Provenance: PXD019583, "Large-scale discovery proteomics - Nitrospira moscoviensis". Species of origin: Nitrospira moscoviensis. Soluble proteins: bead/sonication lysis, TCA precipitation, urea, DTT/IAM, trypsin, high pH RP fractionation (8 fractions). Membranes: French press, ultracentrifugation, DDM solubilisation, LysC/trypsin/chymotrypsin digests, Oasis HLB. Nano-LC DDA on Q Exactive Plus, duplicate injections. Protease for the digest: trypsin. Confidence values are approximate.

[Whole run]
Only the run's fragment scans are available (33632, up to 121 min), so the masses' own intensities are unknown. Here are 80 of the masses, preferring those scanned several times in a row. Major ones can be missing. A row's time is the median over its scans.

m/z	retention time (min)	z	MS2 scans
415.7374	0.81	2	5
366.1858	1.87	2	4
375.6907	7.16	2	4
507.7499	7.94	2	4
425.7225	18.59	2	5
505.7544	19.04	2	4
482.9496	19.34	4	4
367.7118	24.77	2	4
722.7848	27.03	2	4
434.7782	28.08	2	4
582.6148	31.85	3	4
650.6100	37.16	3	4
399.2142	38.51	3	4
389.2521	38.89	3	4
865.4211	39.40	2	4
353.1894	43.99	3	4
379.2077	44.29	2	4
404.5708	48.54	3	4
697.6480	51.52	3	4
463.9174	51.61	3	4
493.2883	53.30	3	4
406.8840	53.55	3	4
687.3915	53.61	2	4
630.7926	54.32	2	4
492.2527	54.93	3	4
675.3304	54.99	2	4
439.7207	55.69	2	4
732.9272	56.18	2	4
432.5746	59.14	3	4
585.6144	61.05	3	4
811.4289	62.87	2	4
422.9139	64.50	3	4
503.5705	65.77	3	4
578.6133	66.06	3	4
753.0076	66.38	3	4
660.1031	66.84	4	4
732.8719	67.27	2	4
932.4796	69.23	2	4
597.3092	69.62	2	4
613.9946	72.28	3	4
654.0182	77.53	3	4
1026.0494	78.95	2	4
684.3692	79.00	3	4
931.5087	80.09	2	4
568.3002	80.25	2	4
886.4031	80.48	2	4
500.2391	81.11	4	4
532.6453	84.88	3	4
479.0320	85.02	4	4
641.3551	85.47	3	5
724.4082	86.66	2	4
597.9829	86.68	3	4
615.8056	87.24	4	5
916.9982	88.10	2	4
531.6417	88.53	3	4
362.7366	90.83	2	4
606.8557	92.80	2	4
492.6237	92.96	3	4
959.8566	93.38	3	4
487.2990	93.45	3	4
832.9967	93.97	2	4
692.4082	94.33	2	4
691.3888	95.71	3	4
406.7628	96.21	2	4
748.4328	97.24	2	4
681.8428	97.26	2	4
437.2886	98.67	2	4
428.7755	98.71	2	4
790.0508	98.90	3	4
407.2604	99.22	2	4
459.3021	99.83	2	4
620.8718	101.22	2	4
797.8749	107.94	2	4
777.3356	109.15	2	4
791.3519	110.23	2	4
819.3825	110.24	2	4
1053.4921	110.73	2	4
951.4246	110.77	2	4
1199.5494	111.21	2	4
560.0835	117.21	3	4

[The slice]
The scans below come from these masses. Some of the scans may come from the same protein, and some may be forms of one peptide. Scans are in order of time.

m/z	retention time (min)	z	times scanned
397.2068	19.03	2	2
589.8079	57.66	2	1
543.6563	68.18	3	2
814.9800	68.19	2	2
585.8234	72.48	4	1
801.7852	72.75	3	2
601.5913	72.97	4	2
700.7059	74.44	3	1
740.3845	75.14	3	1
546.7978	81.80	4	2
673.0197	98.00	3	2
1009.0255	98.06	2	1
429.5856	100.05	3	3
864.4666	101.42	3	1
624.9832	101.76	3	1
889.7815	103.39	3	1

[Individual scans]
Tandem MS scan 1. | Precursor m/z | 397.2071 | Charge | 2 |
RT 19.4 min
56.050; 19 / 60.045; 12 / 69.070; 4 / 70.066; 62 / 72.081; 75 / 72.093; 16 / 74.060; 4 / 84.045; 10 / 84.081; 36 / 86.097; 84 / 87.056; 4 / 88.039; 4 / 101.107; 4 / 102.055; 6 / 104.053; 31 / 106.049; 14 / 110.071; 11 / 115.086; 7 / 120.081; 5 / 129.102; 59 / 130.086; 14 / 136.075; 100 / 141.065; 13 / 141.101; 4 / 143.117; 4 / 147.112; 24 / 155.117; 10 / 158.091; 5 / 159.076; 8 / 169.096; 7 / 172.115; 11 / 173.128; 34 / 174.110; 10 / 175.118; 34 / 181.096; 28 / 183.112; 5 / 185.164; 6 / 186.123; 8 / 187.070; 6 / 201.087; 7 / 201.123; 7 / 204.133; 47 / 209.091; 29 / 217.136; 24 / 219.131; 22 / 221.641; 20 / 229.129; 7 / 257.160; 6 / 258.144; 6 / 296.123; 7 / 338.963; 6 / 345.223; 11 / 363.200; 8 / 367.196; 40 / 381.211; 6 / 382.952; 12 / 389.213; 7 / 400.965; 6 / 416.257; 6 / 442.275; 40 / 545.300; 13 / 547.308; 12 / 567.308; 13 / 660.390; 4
Proposed peptide: EPSIYGK
Match confidence: 0.95
Other possibilities: none found
From: 3-dehydroquinate dehydratase (aroQ, A0A0K2GD24)
Fragment ions:
- 136.075: imm. Y
- 86.097: imm. L/I
- 70.066: imm. P
- 129.102: y1-H2O
- 204.133: y2
- 367.196: y3
- 84.081: imm. K-NH3
- 209.091: b2-H2O
- 147.112: y1
- 130.086: y1-NH3
- 567.308: y5
- 60.045: imm. S
- 84.045: imm. E-H2O
- 186.123: y2-H2O
- 296.123: b3-H2O
- 102.055: a1
- 101.107: imm. K

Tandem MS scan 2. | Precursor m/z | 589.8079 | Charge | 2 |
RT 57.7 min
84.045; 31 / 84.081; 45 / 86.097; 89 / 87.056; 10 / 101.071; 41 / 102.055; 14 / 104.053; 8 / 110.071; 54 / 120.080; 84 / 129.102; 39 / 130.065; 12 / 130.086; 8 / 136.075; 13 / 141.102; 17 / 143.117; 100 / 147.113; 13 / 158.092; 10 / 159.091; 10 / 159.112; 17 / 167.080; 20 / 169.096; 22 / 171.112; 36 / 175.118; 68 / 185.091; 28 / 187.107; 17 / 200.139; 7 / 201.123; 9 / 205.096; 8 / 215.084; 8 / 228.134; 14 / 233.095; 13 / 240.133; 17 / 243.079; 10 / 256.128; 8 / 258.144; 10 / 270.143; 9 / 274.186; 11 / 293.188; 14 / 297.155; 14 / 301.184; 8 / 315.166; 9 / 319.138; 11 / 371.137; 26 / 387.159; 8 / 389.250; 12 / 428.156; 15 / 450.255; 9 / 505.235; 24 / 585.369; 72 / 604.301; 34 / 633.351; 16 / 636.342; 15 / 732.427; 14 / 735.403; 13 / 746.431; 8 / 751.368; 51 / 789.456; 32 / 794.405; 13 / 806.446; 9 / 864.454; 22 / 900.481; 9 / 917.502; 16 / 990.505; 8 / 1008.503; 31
Proposed peptide: GIGSLFVTNDR
Match confidence: 0.99
Other possibilities: none found
From: CBS domain-containing protein (NITMOv2_1775, A0A0K2GB69)
Fragment ions:
- 143.117: a2
- 86.097: imm. L/I
- 120.080: imm. F
- 175.118: y1
- 751.368: y6
- 171.112: b2
- 604.301: y5
- 1008.503: y9
- 505.235: y4
- 864.454: y7
- 240.133: internal IGS-H2O
- 228.134: b3
- 297.155: b4-H2O
- 87.056: imm. N
- 258.144: internal IGS
- 158.092: y1-NH3
- 201.123: internal SL
- 315.166: b4
- 387.159: y3-NH3
- 990.505: y9-H2O
- 200.139: a3

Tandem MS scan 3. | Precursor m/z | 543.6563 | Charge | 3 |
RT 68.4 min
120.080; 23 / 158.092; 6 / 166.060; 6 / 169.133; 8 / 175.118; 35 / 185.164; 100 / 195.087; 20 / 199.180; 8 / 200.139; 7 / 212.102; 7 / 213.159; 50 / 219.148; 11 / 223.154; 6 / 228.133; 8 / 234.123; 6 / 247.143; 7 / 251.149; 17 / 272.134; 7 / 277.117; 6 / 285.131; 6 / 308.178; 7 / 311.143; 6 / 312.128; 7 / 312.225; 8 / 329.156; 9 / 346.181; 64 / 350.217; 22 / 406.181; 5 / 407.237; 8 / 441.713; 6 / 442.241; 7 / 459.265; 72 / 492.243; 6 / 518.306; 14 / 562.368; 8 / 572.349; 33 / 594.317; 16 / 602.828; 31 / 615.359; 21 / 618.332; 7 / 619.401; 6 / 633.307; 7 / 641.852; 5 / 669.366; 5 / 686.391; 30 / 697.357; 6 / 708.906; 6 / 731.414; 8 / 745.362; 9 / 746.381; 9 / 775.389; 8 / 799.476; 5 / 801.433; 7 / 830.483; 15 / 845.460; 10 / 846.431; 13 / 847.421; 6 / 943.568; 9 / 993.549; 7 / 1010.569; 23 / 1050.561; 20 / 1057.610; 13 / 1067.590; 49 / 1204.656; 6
Proposed peptide: VLVLHGPNLNLLGNR
Match confidence: 0.99
Other possibilities: none found
From: 3-dehydroquinate dehydratase (aroQ, A0A0K2GD24)
Fragment ions:
- 185.164: a2
- 459.265: y4
- 346.181: y3
- 213.159: b2
- 1067.590: y10
- 175.118: y1
- 572.349: y5
- 602.828: y11²⁺
- 686.391: y6
- 1010.569: y9
- 350.217: internal VLH
- 1050.561: y10-NH3
- 195.087: internal HG
- 251.149: internal LH
- 594.317: y11-NH3²⁺
- 830.483: b8
- 1057.610: b10
- 329.156: y3-NH3
- 943.568: b9
- 562.368: b5
- 228.133: internal NL
- 407.237: b8-NH3²⁺
- 312.225: b3
- 993.549: y9-NH3
- 272.134: y2-NH3
- 200.139: internal NL-CO
- 442.241: y4-NH3
- 212.102: internal PN
- 158.092: y1-NH3
- 223.154: internal LH-CO
- 1204.656: y11
- 708.906: y13²⁺
- 799.476: y7
- 406.181: internal HGPN
- 669.366: y6-NH3

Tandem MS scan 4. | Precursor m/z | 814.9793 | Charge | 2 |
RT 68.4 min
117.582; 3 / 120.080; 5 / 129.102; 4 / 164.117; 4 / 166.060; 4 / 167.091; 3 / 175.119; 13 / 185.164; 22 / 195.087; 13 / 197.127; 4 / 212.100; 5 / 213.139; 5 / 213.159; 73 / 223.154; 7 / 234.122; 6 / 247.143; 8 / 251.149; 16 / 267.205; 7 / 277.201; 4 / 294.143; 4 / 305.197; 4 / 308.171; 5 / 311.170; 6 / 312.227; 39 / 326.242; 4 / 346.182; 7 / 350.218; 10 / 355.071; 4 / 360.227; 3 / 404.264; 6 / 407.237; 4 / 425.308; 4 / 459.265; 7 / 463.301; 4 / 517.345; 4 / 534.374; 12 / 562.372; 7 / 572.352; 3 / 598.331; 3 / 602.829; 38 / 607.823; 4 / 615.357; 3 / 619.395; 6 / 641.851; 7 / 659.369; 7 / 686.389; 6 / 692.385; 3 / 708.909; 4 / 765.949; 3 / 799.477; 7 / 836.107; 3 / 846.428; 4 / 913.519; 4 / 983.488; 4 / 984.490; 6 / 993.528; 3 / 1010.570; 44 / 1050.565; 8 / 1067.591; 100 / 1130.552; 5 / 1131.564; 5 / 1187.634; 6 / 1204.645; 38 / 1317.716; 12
Same neutral mass as scan 3, in a different charge state and at about the same time. Shared peaks include that scan's y5, y6, y7, y9, y10, y11, y11²⁺ and y13²⁺.
Proposed peptide: VLVLHGPNLNLLGNR
Match confidence: 0.99
Other possibilities: none found
From: 3-dehydroquinate dehydratase (aroQ, A0A0K2GD24)
Fragment ions:
- 1067.591: y10
- 213.159: b2
- 1010.570: y9
- 312.227: b3
- 602.829: y11²⁺
- 1204.645: y11
- 185.164: a2
- 251.149: internal LH
- 175.119: y1
- 195.087: internal HG
- 1317.716: y12
- 534.374: a5
- 350.218: internal VLH
- 1050.565: y10-NH3
- 562.372: b5
- 459.265: y4
- 659.369: y12²⁺
- 799.477: y7
- 346.182: y3
- 223.154: internal LH-CO
- 619.395: b6
- 686.389: y6
- 1187.634: y11-NH3
- 308.171: internal LHG
- 708.909: y13²⁺
- 913.519: y8
- 463.301: internal LVLH
- 326.242: internal LVL
- 425.308: b4
- 407.237: b8-NH3²⁺
- 167.091: internal HG-CO
- 572.352: y5
Probably co-isolated: NPVWFHAC[Carbamidomethyl]PPFVR/2 at m/z 813.90, with b2 212.100, b3 311.170, y5 615.357, y7 846.428, y8 983.488, y9 1130.552

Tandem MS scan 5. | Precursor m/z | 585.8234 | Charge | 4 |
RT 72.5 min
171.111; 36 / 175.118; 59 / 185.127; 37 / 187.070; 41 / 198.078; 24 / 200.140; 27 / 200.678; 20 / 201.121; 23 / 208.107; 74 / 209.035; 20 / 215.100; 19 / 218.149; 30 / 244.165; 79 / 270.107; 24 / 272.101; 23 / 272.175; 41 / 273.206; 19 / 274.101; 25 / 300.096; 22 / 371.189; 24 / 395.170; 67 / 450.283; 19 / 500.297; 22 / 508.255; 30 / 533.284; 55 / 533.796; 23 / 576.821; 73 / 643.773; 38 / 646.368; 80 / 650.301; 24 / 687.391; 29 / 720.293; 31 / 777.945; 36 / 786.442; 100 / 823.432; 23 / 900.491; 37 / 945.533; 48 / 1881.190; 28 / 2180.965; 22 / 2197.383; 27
Proposed peptide: DALAAVDLPTIEVHLSNIHRR
Match confidence: 0.90
Other possibilities: none found
From: 3-dehydroquinate dehydratase (aroQ, A0A0K2GD24)
Fragment ions:
- 786.442: y13²⁺
- 175.118: y1
- 187.070: b2
- 900.491: y15²⁺
- 687.391: y11²⁺
- 371.189: b4
- 823.432: b16²⁺

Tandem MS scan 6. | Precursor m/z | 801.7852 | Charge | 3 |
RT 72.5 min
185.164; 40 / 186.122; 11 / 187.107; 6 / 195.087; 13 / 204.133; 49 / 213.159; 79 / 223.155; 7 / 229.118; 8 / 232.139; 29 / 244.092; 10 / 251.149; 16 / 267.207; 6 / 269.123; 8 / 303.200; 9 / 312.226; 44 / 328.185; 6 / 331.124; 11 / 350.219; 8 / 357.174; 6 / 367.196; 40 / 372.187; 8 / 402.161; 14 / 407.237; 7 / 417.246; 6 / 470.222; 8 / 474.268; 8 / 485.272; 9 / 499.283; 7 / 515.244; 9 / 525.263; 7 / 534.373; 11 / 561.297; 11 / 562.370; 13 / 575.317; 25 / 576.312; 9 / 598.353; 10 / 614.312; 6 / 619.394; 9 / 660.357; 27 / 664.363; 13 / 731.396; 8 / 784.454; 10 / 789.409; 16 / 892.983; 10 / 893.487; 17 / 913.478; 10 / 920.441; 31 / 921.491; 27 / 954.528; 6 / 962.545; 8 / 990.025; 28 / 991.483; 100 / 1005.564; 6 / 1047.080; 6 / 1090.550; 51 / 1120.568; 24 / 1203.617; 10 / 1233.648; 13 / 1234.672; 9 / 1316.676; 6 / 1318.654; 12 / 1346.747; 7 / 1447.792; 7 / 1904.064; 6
Compared with scan 3, this peptide measures about 774.39 Da heavier. Recurring here: that scan's b2, b3 and b5. Shifted by that mass, divided by the ion's charge: scan 3's y3 to 1120.568 (y10 here), y4 to 1233.648 (y11 here), y5 to 1346.747 (y12 here), y11²⁺ to 990.025 (y18²⁺ here).
Proposed peptide: VLVLHGPNLNLLGNREPSIYGK
Match confidence: 0.99
Other possibilities: none found
From: 3-dehydroquinate dehydratase (aroQ, A0A0K2GD24)
Fragment ions:
- 213.159: b2
- 204.133: y2
- 312.226: b3
- 185.164: a2
- 367.196: y3
- 990.025: y18²⁺
- 921.491: y17²⁺
- 1120.568: y10
- 893.487: y16²⁺ 13C
- 562.370: b5
- 664.363: y6
- 1233.648: y11
- 534.373: a5
- 186.122: y2-H2O
- 892.983: y16²⁺
- 619.394: b6
- 962.545: b18²⁺
- 350.219: internal VLH
- 269.123: internal GPN
- 1346.747: y12
- 407.237: b8-NH3²⁺
- 187.107: y2-NH3

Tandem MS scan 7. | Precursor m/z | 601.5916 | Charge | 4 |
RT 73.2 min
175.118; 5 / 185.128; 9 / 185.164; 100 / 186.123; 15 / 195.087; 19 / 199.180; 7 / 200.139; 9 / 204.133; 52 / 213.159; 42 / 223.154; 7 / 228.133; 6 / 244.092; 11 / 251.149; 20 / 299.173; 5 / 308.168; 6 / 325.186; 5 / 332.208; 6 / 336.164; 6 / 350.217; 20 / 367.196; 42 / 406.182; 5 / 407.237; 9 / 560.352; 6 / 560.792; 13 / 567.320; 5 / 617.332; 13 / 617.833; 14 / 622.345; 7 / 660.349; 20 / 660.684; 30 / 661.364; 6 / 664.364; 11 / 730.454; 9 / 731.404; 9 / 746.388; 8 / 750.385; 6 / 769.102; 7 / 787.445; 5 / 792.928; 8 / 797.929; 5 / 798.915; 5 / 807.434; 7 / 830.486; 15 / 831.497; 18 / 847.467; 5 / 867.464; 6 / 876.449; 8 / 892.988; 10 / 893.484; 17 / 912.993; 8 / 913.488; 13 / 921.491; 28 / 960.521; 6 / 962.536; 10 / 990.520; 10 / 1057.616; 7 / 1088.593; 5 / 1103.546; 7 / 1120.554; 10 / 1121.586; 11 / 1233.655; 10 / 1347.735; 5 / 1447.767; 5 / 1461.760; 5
The same neutral mass as scan 6, in a different charge state. Recurring here: scan 6's b18²⁺, y2, y3, y6, y10, y11, y16²⁺ and y17²⁺.
Proposed peptide: VLVLHGPNLNLLGNREPSIYGK
Match confidence: 0.99
Other possibilities: none found
From: 3-dehydroquinate dehydratase (aroQ, A0A0K2GD24)
Fragment ions:
- 185.164: a2
- 204.133: y2
- 213.159: b2
- 367.196: y3
- 660.684: y18³⁺ 13C
- 921.491: y17²⁺
- 251.149: internal LH
- 660.349: y18³⁺
- 350.217: internal VLH
- 195.087: internal HG
- 893.484: y16²⁺ 13C
- 830.486: b8
- 186.123: y2-H2O
- 617.833: y11²⁺ 13C
- 617.332: y11²⁺
- 913.488: y17-NH3²⁺ 13C
- 560.792: y10²⁺
- 664.364: y6
- 892.988: y16²⁺
- 962.536: b18²⁺
- 1120.554: y10
- 1233.655: y11
- 407.237: b8-NH3²⁺
- 200.139: internal NL-CO
- 912.993: y17-NH3²⁺
- 1057.616: b10
- 223.154: internal LH-CO
- 1103.546: y10-NH3
- 228.133: internal NL
- 308.168: internal LHG
- 406.182: internal HGPN
- 325.186: internal PNL
- 787.445: y14²⁺
- 567.320: y5

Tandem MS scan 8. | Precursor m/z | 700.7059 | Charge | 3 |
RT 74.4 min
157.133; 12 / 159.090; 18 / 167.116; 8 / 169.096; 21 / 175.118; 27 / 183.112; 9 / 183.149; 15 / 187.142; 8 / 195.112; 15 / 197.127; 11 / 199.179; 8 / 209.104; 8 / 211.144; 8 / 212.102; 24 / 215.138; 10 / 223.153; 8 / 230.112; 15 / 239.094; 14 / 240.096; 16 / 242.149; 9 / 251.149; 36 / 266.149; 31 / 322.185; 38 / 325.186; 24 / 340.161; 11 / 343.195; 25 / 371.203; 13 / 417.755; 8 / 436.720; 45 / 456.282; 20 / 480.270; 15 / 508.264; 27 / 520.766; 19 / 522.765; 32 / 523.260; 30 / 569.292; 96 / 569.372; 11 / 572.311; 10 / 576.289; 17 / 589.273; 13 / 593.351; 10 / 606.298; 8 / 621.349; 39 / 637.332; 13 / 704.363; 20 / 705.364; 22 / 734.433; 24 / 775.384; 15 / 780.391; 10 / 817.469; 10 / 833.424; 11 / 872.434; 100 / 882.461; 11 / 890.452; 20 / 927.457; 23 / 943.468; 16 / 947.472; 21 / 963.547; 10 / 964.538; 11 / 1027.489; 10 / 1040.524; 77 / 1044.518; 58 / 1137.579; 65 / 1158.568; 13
Proposed peptide: LHAWLLTQPPAPAQWQSR
Match confidence: 0.99
Other possibilities: none found
From: Putative DNA mismatch repair protein, MutS family (NITMOv2_1078, A0A0K2G9H6)
Fragment ions:
- 872.434: y7
- 569.292: y10²⁺
- 1040.524: y9
- 1137.579: y10
- 436.720: y7²⁺
- 621.349: b5
- 322.185: b3
- 251.149: b2
- 266.149: internal PPA
- 508.264: b4
- 175.118: y1
- 343.195: internal LTQ
- 325.186: internal LTQ-H2O
- 734.433: b6
- 212.102: internal TQ-H2O
- 169.096: internal PA
- 456.282: internal LLTQ
- 520.766: y9²⁺
- 159.090: imm. W
- 576.289: y4
- 943.468: y8
- 195.112: internal PP
- 480.270: a4
- 775.384: y6
- 230.112: internal TQ
- 197.127: internal LT-H2O
- 817.469: b7-H2O
- 593.351: a5
- 963.547: b8
- 215.138: internal LT
- 209.104: internal HA
- 167.116: internal PP-CO
- 223.153: a2
- 187.142: internal LT-CO

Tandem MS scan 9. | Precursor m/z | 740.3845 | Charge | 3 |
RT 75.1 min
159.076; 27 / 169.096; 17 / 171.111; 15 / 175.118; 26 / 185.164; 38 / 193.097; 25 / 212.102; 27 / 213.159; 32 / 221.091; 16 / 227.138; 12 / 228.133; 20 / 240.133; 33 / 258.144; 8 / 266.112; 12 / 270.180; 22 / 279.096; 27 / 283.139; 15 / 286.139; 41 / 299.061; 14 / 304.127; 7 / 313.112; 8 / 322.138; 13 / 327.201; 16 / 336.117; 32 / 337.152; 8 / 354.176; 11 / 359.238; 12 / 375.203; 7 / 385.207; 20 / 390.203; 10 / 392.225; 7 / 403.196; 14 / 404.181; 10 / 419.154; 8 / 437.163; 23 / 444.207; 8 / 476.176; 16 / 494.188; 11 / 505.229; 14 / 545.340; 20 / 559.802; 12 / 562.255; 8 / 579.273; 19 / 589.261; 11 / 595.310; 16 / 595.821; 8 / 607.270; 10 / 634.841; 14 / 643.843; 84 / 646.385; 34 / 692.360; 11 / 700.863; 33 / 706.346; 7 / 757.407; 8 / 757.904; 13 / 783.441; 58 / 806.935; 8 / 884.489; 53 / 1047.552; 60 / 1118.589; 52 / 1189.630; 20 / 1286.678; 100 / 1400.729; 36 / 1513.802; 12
Proposed peptide: TGYDGIVINPAAYTHTSVAIR
Match confidence: 0.99
Other possibilities: none found
From: 3-dehydroquinate dehydratase (aroQ, A0A0K2GD24)
Fragment ions:
- 1286.678: y12
- 643.843: y12²⁺
- 1047.552: y9
- 783.441: y7
- 884.489: y8
- 1118.589: y10
- 286.139: internal DGI
- 185.164: internal IV-CO
- 1400.729: y13
- 646.385: y6
- 240.133: internal PAA
- 700.863: y13²⁺
- 336.117: internal GYD
- 213.159: internal IV
- 279.096: internal YD
- 159.076: b2
- 212.102: internal NP
- 175.118: y1
- 193.097: internal GY-CO
- 437.163: b4
- 270.180: internal GIV
- 228.133: internal IN
- 1189.630: y11
- 385.207: internal DGIV
- 545.340: y5
- 579.273: a6
- 169.096: internal PA
- 476.176: b5-H2O
- 221.091: internal GY
- 327.201: internal VIN
- 595.310: y11²⁺
- 283.139: internal NPA
- 171.111: internal GI
- 634.841: y12-H2O²⁺
- 403.196: internal PAAY
- 322.138: b3
- 757.904: y14²⁺ 13C
- 1513.802: y14
- 559.802: y10²⁺
- 359.238: y3
- 494.188: b5
- 354.176: internal NPAA
- 589.261: b6-H2O
- 607.270: b6
- 258.144: internal SVA
- 419.154: b4-H2O
- 806.935: y15²⁺
- 757.407: y14²⁺
- 304.127: b3-H2O
- 392.225: y7²⁺

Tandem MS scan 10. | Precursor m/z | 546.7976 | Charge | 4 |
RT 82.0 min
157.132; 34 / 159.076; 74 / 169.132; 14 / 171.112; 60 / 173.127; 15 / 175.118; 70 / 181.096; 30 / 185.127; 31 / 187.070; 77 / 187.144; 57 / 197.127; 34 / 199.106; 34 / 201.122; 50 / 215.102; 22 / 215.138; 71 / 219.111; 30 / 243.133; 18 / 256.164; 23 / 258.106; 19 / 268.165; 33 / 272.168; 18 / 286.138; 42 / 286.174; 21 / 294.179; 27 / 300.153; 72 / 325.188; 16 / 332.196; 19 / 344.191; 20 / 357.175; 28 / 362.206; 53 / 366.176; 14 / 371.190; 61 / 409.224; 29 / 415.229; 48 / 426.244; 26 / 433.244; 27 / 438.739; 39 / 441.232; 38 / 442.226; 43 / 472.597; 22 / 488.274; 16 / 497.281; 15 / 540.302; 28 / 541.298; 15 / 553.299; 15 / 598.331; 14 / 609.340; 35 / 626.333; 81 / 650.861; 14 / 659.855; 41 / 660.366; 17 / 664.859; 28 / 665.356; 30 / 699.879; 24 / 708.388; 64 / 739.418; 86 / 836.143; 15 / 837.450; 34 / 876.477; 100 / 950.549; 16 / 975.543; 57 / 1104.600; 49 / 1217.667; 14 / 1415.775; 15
Relative to scan 5, the neutral mass is about 156.10 Da lighter. Shared peaks include that scan's b2, b4 and y1. Shifted by that mass, divided by the ion's charge: that scan's y11²⁺ to 609.340 (y10²⁺ here), y13²⁺ to 708.388 (y12²⁺ here).
Proposed peptide: DALAAVDLPTIEVHLSNIHR
Match confidence: 0.99
Other possibilities: none found
From: 3-dehydroquinate dehydratase (aroQ, A0A0K2GD24)
Fragment ions:
- 876.477: y7
- 739.418: y6
- 626.333: y5
- 187.070: b2
- 159.076: a2
- 300.153: b3
- 215.138: internal TI
- 175.118: y1
- 708.388: y12²⁺
- 371.190: b4
- 171.112: internal AV
- 975.543: y8
- 187.144: internal TI-CO
- 201.122: internal LS
- 1104.600: y9
- 442.226: b5
- 286.138: internal AVD
- 659.855: y11²⁺
- 438.739: y7²⁺
- 441.232: internal PTIE
- 609.340: y10²⁺
- 157.132: internal AL-CO
- 197.127: internal TI-H2O
- 199.106: internal PT
- 185.127: internal AL
- 181.096: internal PT-H2O
- 540.302: internal PTIEV
- 357.175: internal AAVD
- 699.879: y12-NH3²⁺
- 256.164: internal ALA
- 472.597: y12³⁺
- 215.102: internal VD
- 243.133: internal IE
- 488.274: y8²⁺
- 541.298: b6
- 1415.775: y12
- 173.127: internal LS-CO
- 1217.667: y10
- 366.176: internal EVH
- 650.861: y11-H2O²⁺

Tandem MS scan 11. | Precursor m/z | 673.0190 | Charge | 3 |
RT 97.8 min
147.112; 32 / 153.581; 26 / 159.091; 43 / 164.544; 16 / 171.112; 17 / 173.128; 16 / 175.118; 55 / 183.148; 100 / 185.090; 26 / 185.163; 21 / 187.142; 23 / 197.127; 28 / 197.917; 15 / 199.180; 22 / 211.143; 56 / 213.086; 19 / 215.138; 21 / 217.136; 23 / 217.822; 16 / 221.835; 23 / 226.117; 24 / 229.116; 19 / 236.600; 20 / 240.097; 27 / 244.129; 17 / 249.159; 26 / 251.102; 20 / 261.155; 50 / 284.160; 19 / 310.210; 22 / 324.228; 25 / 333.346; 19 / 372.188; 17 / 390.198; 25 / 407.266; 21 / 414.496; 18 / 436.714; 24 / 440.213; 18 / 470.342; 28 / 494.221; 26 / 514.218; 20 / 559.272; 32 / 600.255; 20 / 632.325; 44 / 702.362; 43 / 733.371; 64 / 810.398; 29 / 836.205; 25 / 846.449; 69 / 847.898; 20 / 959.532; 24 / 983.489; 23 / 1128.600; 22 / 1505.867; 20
Proposed peptide: TTVEQIMSAPILTIEENK
Match confidence: 0.90
Other possibilities: none found
From: CBS domain-containing protein (NITMOv2_1775, A0A0K2GB69)
Fragment ions:
- 846.449: y7
- 733.371: y6
- 261.155: y2
- 632.325: y5
- 147.112: y1
- 559.272: b5
- 185.090: b2-H2O
- 324.228: internal PIL
- 390.198: y3
- 959.532: y8
- 284.160: b3-H2O
- 372.188: y3-H2O
- 244.129: y2-NH3

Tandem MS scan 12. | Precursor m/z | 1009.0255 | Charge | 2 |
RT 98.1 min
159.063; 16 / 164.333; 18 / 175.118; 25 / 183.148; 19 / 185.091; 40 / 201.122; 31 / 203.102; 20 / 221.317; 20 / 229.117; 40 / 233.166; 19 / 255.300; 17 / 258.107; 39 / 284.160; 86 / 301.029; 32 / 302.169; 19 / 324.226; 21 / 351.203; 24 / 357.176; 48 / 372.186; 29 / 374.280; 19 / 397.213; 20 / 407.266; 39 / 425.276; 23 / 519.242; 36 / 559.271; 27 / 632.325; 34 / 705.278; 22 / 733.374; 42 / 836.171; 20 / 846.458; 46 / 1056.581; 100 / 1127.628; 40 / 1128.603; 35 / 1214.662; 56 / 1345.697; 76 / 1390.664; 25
The same neutral mass as scan 11, at another charge and at about the same time. Recurring here: scan 11's b5, y5, y6 and y7.
Proposed peptide: TTVEQIMSAPILTIEENK
Match confidence: 0.99
Other possibilities: none found
From: CBS domain-containing protein (NITMOv2_1775, A0A0K2GB69)
Fragment ions:
- 1056.581: y9
- 284.160: b3-H2O
- 1345.697: y12
- 1214.662: y11
- 357.176: internal VEQ
- 846.458: y7
- 733.374: y6
- 229.117: internal VE
- 185.091: b2-H2O
- 1127.628: y10
- 258.107: internal EQ
- 519.242: y4
- 632.325: y5
- 201.122: internal TV
- 372.186: y3-H2O
- 559.271: b5
- 425.276: internal PILT
- 324.226: internal PIL
- 203.102: b2
- 302.169: b3

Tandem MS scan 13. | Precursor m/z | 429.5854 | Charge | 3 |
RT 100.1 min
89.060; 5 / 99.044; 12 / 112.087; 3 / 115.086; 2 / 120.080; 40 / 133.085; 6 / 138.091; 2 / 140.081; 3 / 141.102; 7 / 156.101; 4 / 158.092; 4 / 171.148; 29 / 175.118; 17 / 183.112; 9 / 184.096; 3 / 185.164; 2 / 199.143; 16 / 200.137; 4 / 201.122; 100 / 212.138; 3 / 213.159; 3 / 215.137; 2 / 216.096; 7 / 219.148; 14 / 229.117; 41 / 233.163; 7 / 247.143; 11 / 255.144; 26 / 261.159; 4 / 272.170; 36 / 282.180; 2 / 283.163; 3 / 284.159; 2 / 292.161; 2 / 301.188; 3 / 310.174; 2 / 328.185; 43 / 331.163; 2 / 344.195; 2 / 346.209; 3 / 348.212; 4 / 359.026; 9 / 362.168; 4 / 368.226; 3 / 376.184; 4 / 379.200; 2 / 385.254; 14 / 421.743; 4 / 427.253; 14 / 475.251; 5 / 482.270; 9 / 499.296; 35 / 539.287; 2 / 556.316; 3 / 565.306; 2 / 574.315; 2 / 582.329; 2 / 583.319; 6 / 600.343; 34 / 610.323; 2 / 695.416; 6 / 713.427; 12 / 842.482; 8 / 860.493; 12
Proposed peptide: DLVVFLTNLPR
Match confidence: 0.99
Other possibilities: none found
From: CBS domain-containing protein (NITMOv2_1775, A0A0K2GB69)
Fragment ions:
- 201.122: a2
- 328.185: b3
- 229.117: b2
- 120.080: imm. F
- 272.170: y2
- 499.296: y4
- 600.343: y5
- 171.148: internal VV-CO
- 255.144: y2-NH3
- 175.118: y1
- 199.143: internal VV
- 219.148: internal VF-CO
- 385.254: y3
- 427.253: b4
- 860.493: y7
- 713.427: y6
- 247.143: internal VF
- 482.270: y4-NH3
- 842.482: y7-H2O
- 216.096: internal TN
- 233.163: internal FL-CO
- 583.319: y5-NH3
- 695.416: y6-H2O
- 348.212: y6-H2O²⁺
- 421.743: y7-H2O²⁺
- 261.159: internal FL
- 158.092: y1-NH3
- 213.159: internal LV
- 556.316: b5-H2O
- 112.087: imm. R-NH3
- 368.226: y3-NH3
- 346.209: internal VVF
- 215.137: internal LT
- 574.315: b5
- 582.329: y5-H2O
- 185.164: internal LV-CO
- 310.174: b3-H2O
- 292.161: y5-NH3²⁺

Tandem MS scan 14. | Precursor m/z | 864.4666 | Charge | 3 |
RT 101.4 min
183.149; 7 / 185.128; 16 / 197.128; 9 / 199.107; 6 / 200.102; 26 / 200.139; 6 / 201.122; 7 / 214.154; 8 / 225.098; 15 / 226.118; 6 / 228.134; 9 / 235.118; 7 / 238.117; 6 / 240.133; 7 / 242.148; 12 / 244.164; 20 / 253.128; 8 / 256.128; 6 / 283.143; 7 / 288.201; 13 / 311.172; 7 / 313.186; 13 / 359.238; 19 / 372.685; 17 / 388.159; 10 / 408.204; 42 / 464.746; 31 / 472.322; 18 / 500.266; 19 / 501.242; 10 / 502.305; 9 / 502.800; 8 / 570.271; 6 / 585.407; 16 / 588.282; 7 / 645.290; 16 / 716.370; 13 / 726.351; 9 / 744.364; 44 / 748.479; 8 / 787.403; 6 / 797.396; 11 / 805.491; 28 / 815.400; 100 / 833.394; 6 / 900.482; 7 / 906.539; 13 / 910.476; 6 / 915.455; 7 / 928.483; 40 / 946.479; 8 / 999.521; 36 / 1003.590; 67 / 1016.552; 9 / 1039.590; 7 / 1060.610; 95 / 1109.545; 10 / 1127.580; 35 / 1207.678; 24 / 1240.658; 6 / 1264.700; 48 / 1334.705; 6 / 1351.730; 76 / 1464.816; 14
Proposed peptide: HSYISGVALAQISGFGPTGYLLALR
Match confidence: 0.99
Other possibilities: none found
From: 3-dehydroquinate dehydratase (aroQ, A0A0K2GD24)
Fragment ions:
- 815.400: b8
- 1060.610: y10
- 1351.730: y13
- 1003.590: y9
- 1264.700: y12
- 744.364: b7
- 408.204: b8²⁺
- 928.483: b9
- 999.521: b10
- 1127.580: b11
- 464.746: b9²⁺
- 805.491: y7
- 200.102: internal AQ
- 1207.678: y11
- 359.238: y3
- 500.266: b10²⁺
- 472.322: y4
- 372.685: b7²⁺
- 585.407: y5
- 645.290: b6
- 185.128: internal AL
- 225.098: b2
- 1464.816: y14
- 288.201: y2
- 716.370: a7
- 313.186: internal LAQ
- 906.539: y8
- 242.148: internal QI
- 797.396: b8-H2O
- 388.159: b3
- 501.242: b4
- 726.351: b7-H2O
- 228.134: internal GVA
- 214.154: internal QI-CO
- 201.122: internal IS
- 1240.658: b12
- 910.476: b9-H2O
- 238.117: internal GPT-H2O
- 199.107: internal PT
- 256.128: internal GPT
- 787.403: a8
- 1334.705: y13-NH3

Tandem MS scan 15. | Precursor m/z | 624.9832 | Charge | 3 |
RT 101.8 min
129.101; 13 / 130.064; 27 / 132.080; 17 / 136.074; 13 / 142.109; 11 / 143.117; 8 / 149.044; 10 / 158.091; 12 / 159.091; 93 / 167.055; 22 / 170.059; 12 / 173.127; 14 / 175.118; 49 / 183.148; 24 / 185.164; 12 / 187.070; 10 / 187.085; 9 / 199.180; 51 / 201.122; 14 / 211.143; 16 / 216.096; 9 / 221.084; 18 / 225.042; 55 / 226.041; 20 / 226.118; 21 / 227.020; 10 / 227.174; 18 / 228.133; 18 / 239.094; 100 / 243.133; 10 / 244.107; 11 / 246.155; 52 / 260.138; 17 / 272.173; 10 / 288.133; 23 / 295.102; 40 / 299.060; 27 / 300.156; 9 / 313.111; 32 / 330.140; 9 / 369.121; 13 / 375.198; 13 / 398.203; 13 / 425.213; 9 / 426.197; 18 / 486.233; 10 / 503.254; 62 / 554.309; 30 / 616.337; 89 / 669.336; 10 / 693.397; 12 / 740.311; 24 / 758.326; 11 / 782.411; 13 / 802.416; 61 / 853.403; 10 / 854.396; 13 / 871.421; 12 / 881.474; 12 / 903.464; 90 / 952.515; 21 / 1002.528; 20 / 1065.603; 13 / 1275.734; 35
Proposed peptide: QSNLEGELVTWIQEAR
Match confidence: 0.99
Other possibilities: none found
From: 3-dehydroquinate dehydratase (aroQ, A0A0K2GD24)
Fragment ions:
- 159.091: imm. W
- 903.464: y7
- 616.337: y5
- 503.254: y4
- 802.416: y6
- 246.155: y2
- 175.118: y1
- 313.111: b3-NH3
- 740.311: b7-H2O
- 288.133: internal TW
- 1002.528: y8
- 426.197: b4-NH3
- 228.133: internal NL
- 260.138: internal TW-CO
- 173.127: internal VT-CO
- 201.122: internal VT
- 375.198: y3
- 158.091: y1-NH3
- 871.421: b8
- 758.326: b7
- 486.233: y4-NH3
- 853.403: b8-H2O
- 187.070: internal EG
- 243.133: internal LE
- 330.140: b3
- 300.156: y5-NH3²⁺
- 216.096: b2
- 425.213: b4-H2O
Probably co-isolated: LLGSVQPLLAVLDHLER/3 at m/z 625.03, with b2 227.174, y6 782.411, y7 881.474, y8 952.515, y9 1065.603, y11 1275.734

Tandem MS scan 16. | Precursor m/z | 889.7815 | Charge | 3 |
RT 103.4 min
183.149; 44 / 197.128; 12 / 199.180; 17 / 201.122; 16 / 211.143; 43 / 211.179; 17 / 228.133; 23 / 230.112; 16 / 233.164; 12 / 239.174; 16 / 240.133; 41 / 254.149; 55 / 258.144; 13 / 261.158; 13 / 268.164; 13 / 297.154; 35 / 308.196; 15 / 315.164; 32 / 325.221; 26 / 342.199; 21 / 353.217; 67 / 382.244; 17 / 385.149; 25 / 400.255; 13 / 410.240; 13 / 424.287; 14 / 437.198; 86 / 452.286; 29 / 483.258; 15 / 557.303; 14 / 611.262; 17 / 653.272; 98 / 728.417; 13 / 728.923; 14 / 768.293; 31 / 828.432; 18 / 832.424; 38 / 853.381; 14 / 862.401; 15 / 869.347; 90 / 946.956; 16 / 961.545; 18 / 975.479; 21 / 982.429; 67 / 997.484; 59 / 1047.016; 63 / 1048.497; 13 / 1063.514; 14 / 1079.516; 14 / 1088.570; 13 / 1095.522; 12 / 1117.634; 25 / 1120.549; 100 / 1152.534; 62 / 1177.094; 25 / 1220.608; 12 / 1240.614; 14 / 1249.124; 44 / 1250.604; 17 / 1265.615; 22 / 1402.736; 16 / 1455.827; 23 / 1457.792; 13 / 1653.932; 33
Proposed peptide: GIGSLFVTNDREIIGILTDTDMMR
Match confidence: 0.99
Other possibilities: none found
From: CBS domain-containing protein (NITMOv2_1775, A0A0K2GB69)
Fragment ions:
- 1120.549: y19²⁺
- 653.272: y5
- 869.347: y7
- 437.198: y3
- 982.429: y8
- 1047.016: y18²⁺
- 1152.534: y10
- 997.484: y17²⁺
- 1249.124: y22²⁺
- 240.133: internal IGS-H2O
- 832.424: y14²⁺
- 297.154: b4-H2O
- 315.164: b4
- 768.293: y6
- 1177.094: y20²⁺
- 228.133: b3
- 1265.615: y11
- 1402.736: b13
- 201.122: internal SL
- 946.956: y16²⁺
- 557.303: b6-H2O
- 1240.614: y22-NH3²⁺
- 258.144: internal IGS
- 410.240: b5-H2O
- 261.158: internal LF
- 1095.522: y9
- 233.164: internal LF-CO
- 1220.608: y21²⁺
Probably co-isolated: LIDMAGAPIMPTPAAVGVIMETIAKR/3 at m/z 889.49, with b3 342.199, y8 961.545, y10 1117.634, y14 1455.827, y16 1653.932

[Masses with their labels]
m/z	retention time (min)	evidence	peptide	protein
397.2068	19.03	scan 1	EPSIYGK	aroQ
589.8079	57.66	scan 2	GIGSLFVTNDR	CBS domain-containing protein (A0A0K2GB69)
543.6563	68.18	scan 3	VLVLHGPNLNLLGNR	aroQ
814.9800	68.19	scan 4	VLVLHGPNLNLLGNR	aroQ
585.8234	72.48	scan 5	DALAAVDLPTIEVHLSNIHRR	aroQ
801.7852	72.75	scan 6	VLVLHGPNLNLLGNREPSIYGK	aroQ
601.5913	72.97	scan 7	VLVLHGPNLNLLGNREPSIYGK	aroQ
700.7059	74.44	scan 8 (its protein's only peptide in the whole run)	LHAWLLTQPPAPAQWQSR	Putative DNA mismatch repair protein, MutS family (A0A0K2G9H6) (rests on one peptide)
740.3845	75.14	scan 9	TGYDGIVINPAAYTHTSVAIR	aroQ
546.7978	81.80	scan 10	DALAAVDLPTIEVHLSNIHR	aroQ
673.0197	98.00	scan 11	TTVEQIMSAPILTIEENK	CBS domain-containing protein (A0A0K2GB69)
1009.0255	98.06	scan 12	TTVEQIMSAPILTIEENK	CBS domain-containing protein (A0A0K2GB69)
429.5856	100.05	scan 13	DLVVFLTNLPR	CBS domain-containing protein (A0A0K2GB69)
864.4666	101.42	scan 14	HSYISGVALAQISGFGPTGYLLALR	aroQ
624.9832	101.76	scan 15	QSNLEGELVTWIQEAR	aroQ
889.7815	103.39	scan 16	GIGSLFVTNDREIIGILTDTDMMR	CBS domain-containing protein (A0A0K2GB69)

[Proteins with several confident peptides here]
- Scans 1, 3, 4, 5, 6, 7, 9, 10, 14 and 15: 8 peptides of 3-dehydroquinate dehydratase (aroQ, A0A0K2GD24). These scans cover residues 4-25, 50-107 and 113-137 of its 165 residues.
- Scans 2, 11, 12, 13 and 16: 4 peptides of CBS domain-containing protein (NITMOv2_1775, A0A0K2GB69). These scans cover residues 34-57, 69-86 and 119-129 of its 130 residues.